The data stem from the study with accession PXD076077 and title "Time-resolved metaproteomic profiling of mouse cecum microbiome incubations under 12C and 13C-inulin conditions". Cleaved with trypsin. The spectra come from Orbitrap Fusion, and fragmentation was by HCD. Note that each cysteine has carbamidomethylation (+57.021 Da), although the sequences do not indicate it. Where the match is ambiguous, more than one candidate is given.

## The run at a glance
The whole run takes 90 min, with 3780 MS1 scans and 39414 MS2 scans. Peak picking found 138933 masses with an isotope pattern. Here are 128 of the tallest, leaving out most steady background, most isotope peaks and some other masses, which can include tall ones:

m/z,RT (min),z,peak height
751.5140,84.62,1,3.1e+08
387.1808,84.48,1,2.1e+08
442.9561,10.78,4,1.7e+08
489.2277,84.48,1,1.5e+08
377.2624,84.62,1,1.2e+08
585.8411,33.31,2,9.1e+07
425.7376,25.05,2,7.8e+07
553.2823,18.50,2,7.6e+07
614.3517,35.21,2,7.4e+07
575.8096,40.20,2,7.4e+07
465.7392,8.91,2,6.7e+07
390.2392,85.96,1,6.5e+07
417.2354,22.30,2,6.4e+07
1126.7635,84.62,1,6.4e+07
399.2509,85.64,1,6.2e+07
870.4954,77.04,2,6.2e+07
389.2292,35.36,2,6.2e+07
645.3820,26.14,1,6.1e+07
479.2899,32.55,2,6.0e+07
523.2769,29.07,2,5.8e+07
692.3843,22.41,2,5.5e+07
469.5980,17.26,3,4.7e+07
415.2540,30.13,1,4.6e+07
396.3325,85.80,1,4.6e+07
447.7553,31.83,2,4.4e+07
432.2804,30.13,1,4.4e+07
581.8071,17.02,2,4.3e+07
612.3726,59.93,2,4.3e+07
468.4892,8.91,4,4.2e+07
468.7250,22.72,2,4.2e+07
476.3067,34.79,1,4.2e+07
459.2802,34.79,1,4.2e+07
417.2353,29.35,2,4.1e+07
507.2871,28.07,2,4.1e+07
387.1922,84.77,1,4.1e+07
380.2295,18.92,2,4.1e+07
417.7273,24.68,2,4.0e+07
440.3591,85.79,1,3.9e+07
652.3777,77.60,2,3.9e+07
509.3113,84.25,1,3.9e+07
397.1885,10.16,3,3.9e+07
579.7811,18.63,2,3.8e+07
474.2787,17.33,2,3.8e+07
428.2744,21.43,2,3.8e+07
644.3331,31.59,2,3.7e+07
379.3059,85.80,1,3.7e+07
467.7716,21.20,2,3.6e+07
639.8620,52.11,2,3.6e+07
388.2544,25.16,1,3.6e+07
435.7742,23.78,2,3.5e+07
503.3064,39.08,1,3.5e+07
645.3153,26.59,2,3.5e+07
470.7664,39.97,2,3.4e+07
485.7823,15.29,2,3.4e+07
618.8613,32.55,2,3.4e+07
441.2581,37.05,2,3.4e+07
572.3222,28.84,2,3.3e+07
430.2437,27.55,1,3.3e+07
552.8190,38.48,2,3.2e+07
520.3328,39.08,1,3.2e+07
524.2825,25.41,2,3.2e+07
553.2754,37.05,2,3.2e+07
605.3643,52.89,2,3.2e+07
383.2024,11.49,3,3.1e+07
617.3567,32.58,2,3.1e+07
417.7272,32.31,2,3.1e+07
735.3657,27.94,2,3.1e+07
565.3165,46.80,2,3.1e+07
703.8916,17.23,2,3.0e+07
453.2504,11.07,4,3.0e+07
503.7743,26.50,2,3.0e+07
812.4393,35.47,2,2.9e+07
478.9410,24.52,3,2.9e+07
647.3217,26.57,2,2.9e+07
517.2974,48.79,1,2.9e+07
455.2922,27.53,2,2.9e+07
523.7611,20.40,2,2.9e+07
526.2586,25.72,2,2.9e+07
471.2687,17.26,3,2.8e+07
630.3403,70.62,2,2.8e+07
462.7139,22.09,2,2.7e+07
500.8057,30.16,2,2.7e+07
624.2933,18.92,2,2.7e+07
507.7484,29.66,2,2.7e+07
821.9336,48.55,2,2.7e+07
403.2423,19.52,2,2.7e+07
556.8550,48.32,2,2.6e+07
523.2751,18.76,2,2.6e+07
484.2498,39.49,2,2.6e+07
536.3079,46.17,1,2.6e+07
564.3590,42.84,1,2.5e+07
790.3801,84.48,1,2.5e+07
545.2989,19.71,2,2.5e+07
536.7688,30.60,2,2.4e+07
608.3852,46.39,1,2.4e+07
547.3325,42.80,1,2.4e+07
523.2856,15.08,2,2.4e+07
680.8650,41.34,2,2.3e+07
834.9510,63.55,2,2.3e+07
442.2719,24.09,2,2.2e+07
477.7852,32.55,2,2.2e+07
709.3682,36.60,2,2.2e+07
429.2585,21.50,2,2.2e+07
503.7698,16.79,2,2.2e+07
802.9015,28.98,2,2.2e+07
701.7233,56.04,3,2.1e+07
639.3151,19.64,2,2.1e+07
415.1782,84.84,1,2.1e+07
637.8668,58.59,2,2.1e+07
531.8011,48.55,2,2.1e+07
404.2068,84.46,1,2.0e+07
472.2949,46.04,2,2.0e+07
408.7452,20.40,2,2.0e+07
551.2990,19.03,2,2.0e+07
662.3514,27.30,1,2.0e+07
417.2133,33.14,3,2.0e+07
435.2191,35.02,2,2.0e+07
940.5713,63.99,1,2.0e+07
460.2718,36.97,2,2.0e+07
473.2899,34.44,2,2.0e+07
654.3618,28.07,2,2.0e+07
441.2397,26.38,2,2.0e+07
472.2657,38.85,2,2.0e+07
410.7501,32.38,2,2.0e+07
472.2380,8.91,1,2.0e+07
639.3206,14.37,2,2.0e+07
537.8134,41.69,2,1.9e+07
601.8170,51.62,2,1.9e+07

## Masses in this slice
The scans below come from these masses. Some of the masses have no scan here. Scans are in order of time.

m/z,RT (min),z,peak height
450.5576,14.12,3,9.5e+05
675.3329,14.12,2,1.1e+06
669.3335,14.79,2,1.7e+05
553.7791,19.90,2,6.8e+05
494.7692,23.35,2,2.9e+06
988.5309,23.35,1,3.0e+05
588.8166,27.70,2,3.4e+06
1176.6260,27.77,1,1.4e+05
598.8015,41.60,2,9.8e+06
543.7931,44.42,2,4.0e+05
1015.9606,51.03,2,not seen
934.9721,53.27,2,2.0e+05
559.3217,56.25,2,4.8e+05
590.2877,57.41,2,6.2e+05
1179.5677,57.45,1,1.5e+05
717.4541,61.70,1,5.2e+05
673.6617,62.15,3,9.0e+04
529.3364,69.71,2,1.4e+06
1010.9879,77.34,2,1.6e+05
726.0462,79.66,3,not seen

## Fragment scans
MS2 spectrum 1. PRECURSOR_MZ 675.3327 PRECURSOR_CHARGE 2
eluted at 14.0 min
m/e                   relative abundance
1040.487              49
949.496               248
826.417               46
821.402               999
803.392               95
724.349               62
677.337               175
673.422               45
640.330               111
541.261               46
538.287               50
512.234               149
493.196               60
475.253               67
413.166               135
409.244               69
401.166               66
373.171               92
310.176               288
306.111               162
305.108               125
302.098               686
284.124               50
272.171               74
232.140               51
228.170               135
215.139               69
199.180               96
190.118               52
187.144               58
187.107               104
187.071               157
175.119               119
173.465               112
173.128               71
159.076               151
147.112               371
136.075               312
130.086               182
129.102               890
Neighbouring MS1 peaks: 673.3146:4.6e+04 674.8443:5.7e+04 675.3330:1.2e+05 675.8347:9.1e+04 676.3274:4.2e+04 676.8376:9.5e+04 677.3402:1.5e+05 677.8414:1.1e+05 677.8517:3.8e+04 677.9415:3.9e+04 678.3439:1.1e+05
Peak identities:
mz,ion
147.11,y1 +K
310.18,y2 +Y
409.24,y3 +V
538.29,y4 +E
724.35,y6 +GE
821.40,y7 +P
949.50,y8 +K
475.25,y8^2
187.07,b2 +DA
302.10,b3 +D
401.17,b4 +V
1040.49,b10
129.10,y1-H2O
130.09,y1-NH3
803.39,y7-H2O
512.23,b5-NH3
159.08,a2
373.17,a4
228.17,internal VK
284.12,internal PGE
413.17,internal PGEE
136.08,immonium Y
ID: DADVKPGEEVYK
Reliability: very strong, 99%

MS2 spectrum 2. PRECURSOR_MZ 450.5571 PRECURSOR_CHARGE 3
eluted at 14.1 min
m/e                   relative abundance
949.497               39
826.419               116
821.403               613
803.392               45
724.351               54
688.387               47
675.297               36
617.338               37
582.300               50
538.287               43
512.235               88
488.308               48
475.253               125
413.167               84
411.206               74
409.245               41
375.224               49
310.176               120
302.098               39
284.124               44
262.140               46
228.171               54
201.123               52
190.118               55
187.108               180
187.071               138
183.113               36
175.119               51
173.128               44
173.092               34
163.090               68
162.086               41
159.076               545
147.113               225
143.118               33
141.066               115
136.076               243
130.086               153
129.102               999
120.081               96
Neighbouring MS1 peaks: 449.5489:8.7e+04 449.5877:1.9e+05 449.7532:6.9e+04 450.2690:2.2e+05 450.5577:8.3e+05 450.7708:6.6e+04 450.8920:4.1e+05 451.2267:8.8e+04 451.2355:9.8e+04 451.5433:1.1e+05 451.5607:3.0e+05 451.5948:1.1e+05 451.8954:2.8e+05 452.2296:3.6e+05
Same neutral mass as scan 1, in a different charge state and at about the same time. Shared peaks include scan 1's y1, y2, y3, y4, y6, y7, y8 and y8^2.
Peak identities:
mz,ion
147.11,y1 +K
310.18,y2 +Y
409.25,y3 +V
538.29,y4 +E
724.35,y6 +GE
821.40,y7 +P
411.21,y7^2
949.50,y8 +K
475.25,y8^2
582.30,y10^2 +DV
187.07,b2 +DA
302.10,b3 +D
129.10,y1-H2O
130.09,y1-NH3
803.39,y7-H2O
512.24,b5-NH3
159.08,a2
228.17,internal VK
284.12,internal PGE
413.17,internal PGEE
675.30,internal PGEEVY
136.08,immonium Y
ID: DADVKPGEEVYK
Reliability: very strong, 99%

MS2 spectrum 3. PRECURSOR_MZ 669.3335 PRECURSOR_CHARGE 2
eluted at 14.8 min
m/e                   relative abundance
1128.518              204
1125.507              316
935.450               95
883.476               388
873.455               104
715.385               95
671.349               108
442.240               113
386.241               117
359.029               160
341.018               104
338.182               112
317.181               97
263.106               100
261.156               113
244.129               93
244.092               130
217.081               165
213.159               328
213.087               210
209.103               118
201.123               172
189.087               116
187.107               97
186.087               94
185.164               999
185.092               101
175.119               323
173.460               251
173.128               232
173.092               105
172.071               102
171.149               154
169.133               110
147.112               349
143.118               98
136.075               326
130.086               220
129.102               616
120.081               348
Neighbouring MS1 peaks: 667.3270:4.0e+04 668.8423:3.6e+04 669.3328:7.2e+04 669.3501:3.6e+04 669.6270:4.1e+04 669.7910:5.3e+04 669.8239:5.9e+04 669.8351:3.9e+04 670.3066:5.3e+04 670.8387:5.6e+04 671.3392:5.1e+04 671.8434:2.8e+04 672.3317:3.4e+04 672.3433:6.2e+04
Peak identities:
mz,ion
147.11,y1 +K
261.16,y2 +N
1125.51,y9
213.16,b2 +VI
129.10,y1-H2O
130.09,y1-NH3
244.13,y2-NH3
185.16,a2
120.08,immonium F
ID: VISEEEDKFNK
Reliability: strong, 90%

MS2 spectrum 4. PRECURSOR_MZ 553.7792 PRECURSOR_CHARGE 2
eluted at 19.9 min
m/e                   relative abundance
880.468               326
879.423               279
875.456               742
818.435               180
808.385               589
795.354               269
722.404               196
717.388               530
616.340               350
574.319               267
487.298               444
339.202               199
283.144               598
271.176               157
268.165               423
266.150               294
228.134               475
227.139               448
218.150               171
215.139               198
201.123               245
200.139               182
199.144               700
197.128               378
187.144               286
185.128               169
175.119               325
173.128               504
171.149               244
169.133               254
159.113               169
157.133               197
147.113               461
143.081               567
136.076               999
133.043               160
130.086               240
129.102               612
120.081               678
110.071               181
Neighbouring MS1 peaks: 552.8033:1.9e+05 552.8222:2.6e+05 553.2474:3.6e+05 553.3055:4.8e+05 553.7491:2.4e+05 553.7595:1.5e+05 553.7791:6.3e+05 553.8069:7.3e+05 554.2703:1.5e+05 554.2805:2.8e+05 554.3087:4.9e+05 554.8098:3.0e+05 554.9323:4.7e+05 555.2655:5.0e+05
Peak identities:
mz,ion
147.11,y1 +K
218.15,y2 +A
808.39,y8
879.42,y9 +A
228.13,b3 +GGL
129.10,y1-H2O
130.09,y1-NH3
201.12,y2-NH3
200.14,a3
ID: GGLAGSTVMDAK
Reliability: strong, 90%

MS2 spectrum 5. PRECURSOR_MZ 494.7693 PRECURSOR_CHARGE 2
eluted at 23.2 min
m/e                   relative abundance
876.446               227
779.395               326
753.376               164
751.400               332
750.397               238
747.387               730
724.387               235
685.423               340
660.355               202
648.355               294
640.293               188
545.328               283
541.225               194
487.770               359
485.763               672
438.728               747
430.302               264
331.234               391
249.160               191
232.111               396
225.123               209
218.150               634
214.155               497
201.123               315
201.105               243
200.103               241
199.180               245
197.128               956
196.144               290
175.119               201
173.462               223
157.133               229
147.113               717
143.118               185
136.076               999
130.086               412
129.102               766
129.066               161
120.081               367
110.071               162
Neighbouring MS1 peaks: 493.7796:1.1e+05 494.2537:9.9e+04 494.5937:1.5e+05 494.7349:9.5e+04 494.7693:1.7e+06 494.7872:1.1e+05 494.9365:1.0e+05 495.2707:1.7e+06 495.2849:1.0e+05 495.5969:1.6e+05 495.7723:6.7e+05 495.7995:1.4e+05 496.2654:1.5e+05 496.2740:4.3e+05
Peak identities:
mz,ion
147.11,y1 +K
218.15,y2 +A
331.23,y3 +L
430.30,y4 +V
545.33,y5 +D
660.36,y6 +D
747.39,y7 +S
129.10,y1-H2O
130.09,y1-NH3
201.12,y2-NH3
225.12,b2-NH3
541.23,b5-H2O
640.29,b6-H2O
753.38,b7-H2O
214.16,a2
485.76,parent-H2O^2
ID: QLSDDVLAK
Reliability: very strong, 99%

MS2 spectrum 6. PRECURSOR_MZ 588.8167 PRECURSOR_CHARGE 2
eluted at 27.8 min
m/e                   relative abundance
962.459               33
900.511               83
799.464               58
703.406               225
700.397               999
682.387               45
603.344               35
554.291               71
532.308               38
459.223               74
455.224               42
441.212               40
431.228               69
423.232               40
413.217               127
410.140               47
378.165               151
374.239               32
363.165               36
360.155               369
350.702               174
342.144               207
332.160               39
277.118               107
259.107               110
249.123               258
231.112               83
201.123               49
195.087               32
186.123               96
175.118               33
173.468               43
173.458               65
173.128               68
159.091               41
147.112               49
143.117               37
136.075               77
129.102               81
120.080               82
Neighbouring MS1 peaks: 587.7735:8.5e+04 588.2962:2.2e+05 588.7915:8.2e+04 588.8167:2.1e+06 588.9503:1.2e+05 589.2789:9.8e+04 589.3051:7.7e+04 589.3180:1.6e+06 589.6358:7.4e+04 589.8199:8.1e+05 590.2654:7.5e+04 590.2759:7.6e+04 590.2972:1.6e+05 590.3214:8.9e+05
Peak identities:
mz,ion
147.11,y1 +K
374.24,y3 +QV
532.31,y5 +GT
603.34,y6 +A
700.40,y7 +P
350.70,y7^2
799.46,y8 +V
900.51,y9 +T
277.12,b2 +EF
378.17,b3 +T
129.10,y1-H2O
682.39,y7-H2O
259.11,b2-H2O
360.16,b3-H2O
459.22,b4-H2O
249.12,a2
173.13,internal TV-CO
201.12,internal TV
455.22,internal PAGTQ
554.29,internal PAGTQV
120.08,immonium F
ID: EFTVPAGTQVK
Reliability: very strong, 99%

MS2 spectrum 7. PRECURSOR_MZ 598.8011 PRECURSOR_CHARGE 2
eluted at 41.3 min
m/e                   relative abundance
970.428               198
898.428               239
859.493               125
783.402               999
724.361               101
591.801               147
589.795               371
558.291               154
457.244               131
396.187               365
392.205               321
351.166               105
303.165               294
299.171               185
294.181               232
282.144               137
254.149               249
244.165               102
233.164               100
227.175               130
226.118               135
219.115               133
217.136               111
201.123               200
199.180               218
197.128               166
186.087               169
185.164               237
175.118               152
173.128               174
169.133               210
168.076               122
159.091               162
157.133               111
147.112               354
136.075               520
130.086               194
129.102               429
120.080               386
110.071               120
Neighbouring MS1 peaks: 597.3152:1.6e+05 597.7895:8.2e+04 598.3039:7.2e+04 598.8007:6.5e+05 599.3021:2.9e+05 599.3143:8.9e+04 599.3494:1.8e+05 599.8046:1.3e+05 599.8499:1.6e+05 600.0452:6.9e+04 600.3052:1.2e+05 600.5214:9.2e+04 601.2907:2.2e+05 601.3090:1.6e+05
Peak identities:
mz,ion
147.11,y1 +K
294.18,y2 +F
457.24,y3 +Y
558.29,y4 +T
783.40,y6 +PQ
392.21,y6^2
898.43,y7 +D
186.09,b2 +QG
299.17,b3 +I
129.10,y1-H2O
130.09,y1-NH3
168.08,b2-H2O
282.14,b3-NH3
396.19,b4-H2O
589.80,parent-H2O^2
226.12,internal PQ
120.08,immonium F
136.08,immonium Y
ID: QGIDPQTYFK
Reliability: very strong, 99%

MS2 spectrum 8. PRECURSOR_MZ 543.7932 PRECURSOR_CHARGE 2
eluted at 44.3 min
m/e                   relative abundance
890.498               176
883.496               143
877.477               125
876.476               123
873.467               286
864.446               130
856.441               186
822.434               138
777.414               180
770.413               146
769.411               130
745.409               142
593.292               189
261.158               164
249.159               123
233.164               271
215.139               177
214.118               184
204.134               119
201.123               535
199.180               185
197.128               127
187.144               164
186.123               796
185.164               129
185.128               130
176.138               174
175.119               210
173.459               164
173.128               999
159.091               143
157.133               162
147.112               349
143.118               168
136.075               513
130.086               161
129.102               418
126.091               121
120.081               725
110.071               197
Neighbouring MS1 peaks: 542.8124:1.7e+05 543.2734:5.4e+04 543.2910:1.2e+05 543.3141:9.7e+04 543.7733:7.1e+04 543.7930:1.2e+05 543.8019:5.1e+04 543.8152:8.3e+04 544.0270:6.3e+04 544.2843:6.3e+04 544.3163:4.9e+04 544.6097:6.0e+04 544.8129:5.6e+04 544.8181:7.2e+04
Peak identities:
mz,ion
147.11,y1 +K
745.41,y7
873.47,y8 +Q
214.12,b2 +NV
129.10,y1-H2O
130.09,y1-NH3
856.44,y8-NH3
186.12,a2
ID: NVQDALDALK
Reliability: strong, 90%

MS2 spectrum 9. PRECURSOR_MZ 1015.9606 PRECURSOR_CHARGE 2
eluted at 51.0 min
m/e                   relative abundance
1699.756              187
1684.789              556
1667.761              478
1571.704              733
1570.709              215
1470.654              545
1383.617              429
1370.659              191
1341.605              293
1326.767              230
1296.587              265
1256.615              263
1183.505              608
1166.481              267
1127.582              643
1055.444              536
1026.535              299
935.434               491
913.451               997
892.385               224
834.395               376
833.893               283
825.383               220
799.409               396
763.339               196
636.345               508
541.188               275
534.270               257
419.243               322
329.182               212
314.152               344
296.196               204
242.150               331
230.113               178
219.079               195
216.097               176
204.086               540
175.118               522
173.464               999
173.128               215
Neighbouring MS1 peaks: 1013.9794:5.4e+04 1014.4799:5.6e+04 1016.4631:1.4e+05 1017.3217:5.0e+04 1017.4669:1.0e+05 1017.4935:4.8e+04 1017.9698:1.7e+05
Peak identities:
mz,ion
175.12,y1 +R
419.24,y3 +LM
534.27,y4 +D
763.34,y6 +ND
892.39,y7 +E
1055.44,y8 +Y
1183.51,y9 +Q
1296.59,y10 +I
1383.62,y11 +S
1470.65,y12 +S
1571.70,y13 +T
1699.76,y14 +Q
219.08,b2 +MS
1166.48,y9-NH3
314.15,b3-H2O
329.18,internal SIQ
ID: MSIQTSSIQYENDDLMR
Reliability: very strong, 99%

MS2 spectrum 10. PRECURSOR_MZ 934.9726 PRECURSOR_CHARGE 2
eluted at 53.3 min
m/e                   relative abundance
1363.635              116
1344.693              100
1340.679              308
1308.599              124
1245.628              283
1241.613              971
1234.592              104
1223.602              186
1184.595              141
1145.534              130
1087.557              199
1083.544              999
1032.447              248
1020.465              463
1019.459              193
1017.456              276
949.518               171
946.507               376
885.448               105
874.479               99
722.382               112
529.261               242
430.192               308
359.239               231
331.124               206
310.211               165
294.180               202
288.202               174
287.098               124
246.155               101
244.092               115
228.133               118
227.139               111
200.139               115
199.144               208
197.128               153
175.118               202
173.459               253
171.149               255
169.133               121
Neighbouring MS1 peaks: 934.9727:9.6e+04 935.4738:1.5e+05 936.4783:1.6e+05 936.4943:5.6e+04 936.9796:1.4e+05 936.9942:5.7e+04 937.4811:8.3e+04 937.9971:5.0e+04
Peak identities:
mz,ion
175.12,y1 +R
246.16,y2 +A
359.24,y3 +L
722.38,y6 +TFD
885.45,y7 +Y
1083.54,y9 +PT
1184.60,y10 +T
1241.61,y11 +G
1340.68,y12 +V
199.14,b2 +VV
529.26,b5 +SDQ
1223.60,y11-H2O
171.15,a2
200.14,internal QV-CO
228.13,internal QV
244.09,internal DQ
331.12,internal SDQ
430.19,internal VSDQ
ID: VVSDQVGTPTYTFDLAR
Reliability: very strong, 99%

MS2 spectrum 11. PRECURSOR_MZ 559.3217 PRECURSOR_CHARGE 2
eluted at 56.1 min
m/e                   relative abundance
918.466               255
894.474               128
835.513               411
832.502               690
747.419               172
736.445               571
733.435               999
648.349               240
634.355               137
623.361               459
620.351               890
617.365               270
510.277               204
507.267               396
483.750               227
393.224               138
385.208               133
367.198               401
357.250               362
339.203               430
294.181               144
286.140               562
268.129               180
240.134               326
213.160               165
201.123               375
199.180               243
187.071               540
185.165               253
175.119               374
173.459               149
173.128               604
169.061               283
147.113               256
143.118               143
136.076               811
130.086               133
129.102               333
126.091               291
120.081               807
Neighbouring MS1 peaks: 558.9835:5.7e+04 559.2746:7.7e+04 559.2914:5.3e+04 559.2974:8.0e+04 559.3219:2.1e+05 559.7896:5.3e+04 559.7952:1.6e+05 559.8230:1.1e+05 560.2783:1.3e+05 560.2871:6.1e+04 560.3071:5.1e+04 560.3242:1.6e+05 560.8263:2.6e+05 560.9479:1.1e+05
Peak identities:
mz,ion
175.12,y1 +R
393.22,y3 +FA
507.27,y4 +N
620.35,y5 +L
733.44,y6 +L
832.50,y7 +V
187.07,b2 +EG
286.14,b3 +V
385.21,b4 +V
169.06,b2-H2O
268.13,b3-H2O
367.20,b4-H2O
185.17,internal VL-CO
213.16,internal VL
120.08,immonium F
ID: EGVVLLNFAR
Reliability: very strong, 99%

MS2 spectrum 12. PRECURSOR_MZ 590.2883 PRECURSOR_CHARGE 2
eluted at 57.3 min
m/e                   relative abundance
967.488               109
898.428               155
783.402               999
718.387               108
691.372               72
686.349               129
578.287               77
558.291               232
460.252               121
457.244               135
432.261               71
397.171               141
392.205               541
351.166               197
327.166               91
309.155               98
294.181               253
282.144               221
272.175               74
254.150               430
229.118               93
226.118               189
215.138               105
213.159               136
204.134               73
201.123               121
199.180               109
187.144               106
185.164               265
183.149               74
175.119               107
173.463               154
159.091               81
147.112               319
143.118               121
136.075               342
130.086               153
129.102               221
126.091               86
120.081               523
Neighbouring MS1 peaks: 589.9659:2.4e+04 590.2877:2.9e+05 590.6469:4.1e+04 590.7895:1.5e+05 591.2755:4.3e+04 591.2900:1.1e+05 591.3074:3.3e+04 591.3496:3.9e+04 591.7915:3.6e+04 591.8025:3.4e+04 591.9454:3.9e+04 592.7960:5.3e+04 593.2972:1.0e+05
Against scan 7, this peptide measures about 17.03 Da lighter. The peaks in common include scan 7's y1, y2, y3, y4, y6, y6^2 and y7. Moved by the same mass: scan 7's b3 to 282.14.
Peak identities:
mz,ion
147.11,y1 +K
294.18,y2 +F
457.24,y3 +Y
558.29,y4 +T
686.35,y5 +Q
783.40,y6 +P
392.21,y6^2
898.43,y7 +D
282.14,b3 +[-17.0265]-QGI
397.17,b4 +D
129.10,y1-H2O
130.09,y1-NH3
254.15,a3
201.12,internal ID-CO
226.12,internal PQ
229.12,internal ID
309.16,internal PQT-H2O
327.17,internal PQT
120.08,immonium F
136.08,immonium Y
ID: [-17.0265]-QGIDPQTYFK
Reliability: very strong, 99%

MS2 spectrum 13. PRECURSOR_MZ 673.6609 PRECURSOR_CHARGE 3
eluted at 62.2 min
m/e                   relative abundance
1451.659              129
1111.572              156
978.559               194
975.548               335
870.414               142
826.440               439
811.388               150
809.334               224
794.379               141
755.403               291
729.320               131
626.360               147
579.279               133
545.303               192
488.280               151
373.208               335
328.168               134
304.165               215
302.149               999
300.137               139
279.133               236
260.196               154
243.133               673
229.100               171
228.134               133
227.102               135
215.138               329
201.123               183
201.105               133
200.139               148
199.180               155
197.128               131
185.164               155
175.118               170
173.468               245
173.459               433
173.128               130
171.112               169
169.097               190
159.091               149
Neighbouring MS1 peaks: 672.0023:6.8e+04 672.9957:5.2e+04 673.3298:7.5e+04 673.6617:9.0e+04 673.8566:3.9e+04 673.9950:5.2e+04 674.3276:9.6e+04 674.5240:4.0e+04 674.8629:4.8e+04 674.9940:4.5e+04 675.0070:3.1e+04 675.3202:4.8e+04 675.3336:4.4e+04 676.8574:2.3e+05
Peak identities:
mz,ion
579.28,y5
809.33,y7 +DD
626.36,b5
755.40,b6 +E
826.44,b7 +A
1111.57,b10 +VAD
870.41,b16-H2O^2
ID: RNELIEAVADVDDGIM[+15.9949]DK
Reliability: strong, 90%

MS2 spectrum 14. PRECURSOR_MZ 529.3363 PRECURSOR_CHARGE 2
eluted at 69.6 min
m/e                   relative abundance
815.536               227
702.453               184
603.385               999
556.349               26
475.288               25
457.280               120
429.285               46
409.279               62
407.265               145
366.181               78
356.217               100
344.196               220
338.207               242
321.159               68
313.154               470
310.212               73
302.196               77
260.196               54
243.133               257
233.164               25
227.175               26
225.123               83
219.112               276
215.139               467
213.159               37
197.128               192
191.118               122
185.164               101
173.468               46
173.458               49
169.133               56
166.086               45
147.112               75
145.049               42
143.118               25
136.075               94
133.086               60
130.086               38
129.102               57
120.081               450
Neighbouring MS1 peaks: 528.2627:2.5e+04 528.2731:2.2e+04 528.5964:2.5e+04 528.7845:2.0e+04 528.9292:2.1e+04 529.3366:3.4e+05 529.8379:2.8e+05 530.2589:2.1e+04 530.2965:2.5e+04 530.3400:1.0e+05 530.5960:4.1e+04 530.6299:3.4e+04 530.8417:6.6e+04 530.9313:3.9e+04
Peak identities:
mz,ion
147.11,y1 +K
260.20,y2 +I
407.27,y3 +F
603.39,y5 +PV
302.20,y5^2
702.45,y6 +V
815.54,y7 +L
243.13,b2 +EL
356.22,b3 +L
129.10,y1-H2O
130.09,y1-NH3
225.12,b2-H2O
338.21,b3-H2O
215.14,a2
169.13,internal VP-CO
185.16,internal LV-CO
197.13,internal VP
213.16,internal LV
227.18,internal LL
310.21,internal LVP
344.20,internal PVF
409.28,internal LVPV
457.28,internal PVFI
120.08,immonium F
ID: ELLVPVFIK
Reliability: very strong, 99%

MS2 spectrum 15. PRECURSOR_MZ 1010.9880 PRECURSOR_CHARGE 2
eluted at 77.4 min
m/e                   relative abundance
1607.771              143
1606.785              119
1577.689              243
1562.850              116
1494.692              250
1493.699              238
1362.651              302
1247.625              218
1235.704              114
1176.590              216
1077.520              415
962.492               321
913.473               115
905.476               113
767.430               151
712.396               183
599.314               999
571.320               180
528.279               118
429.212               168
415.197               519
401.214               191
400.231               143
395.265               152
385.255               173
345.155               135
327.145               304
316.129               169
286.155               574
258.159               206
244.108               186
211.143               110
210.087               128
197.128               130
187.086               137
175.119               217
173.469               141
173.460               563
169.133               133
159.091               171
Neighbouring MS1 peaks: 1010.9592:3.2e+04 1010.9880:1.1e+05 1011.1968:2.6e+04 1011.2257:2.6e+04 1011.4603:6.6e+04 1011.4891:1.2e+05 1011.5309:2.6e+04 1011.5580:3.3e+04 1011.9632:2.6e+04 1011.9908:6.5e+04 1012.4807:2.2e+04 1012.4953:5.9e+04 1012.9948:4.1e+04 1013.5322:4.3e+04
Peak identities:
mz,ion
175.12,y1 +R
401.21,y3 +PE
599.31,y5 +PT
712.40,y6 +I
962.49,y8 +SY
1077.52,y9 +D
1176.59,y10 +V
1247.63,y11 +A
1362.65,y12 +D
1493.70,y13 +M
1606.79,y14 +L
415.20,b3 +IWN[+0.9840]
528.28,b4 +L
211.14,internal IP
159.09,immonium W
1494.69,y13 M+1
ID: IWN[+0.9840]LMDAVDSYIPTPER
Reliability: strong, 95%

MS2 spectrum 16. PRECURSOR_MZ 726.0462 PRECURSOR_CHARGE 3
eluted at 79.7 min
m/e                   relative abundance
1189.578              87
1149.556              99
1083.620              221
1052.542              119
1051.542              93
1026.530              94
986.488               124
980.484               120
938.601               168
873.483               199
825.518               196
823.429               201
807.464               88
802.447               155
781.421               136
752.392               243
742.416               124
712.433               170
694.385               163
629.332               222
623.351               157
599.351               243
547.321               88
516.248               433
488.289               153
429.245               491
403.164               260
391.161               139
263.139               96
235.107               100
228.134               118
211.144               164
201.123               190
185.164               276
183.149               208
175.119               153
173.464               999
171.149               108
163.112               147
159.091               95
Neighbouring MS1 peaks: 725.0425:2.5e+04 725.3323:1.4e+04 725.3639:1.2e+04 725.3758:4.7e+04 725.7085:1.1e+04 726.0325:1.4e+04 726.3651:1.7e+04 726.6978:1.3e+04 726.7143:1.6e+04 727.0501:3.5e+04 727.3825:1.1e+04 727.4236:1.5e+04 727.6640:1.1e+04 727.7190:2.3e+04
Peak identities:
mz,ion
488.29,y4
802.45,y7 +SLN
873.48,y8 +A
1083.62,y10 +PL
ID: GNNIGMIFQDPLASLNPLMK via the M+3 peak
Reliability: weak, 60%

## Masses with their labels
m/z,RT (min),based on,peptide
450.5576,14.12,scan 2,DADVKPGEEVYK
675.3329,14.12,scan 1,DADVKPGEEVYK
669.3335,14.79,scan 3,VISEEEDKFNK
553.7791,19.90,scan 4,GGLAGSTVMDAK
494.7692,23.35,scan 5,QLSDDVLAK
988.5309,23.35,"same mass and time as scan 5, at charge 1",QLSDDVLAK
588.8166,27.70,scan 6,EFTVPAGTQVK
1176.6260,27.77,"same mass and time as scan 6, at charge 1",EFTVPAGTQVK
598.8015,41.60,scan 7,QGIDPQTYFK
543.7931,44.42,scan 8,NVQDALDALK
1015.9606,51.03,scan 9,MSIQTSSIQYENDDLMR
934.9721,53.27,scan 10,VVSDQVGTPTYTFDLAR
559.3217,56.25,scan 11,EGVVLLNFAR
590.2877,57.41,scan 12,[-17.0265]-QGIDPQTYFK
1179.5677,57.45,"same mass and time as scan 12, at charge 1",[-17.0265]-QGIDPQTYFK
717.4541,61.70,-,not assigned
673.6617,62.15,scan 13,RNELIEAVADVDDGIM[+15.9949]DK
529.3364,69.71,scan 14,ELLVPVFIK
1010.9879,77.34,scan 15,IWN[+0.9840]LMDAVDSYIPTPER
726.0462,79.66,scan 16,GNNIGMIFQDPLASLNPLMK via the M+3 peak (uncertain)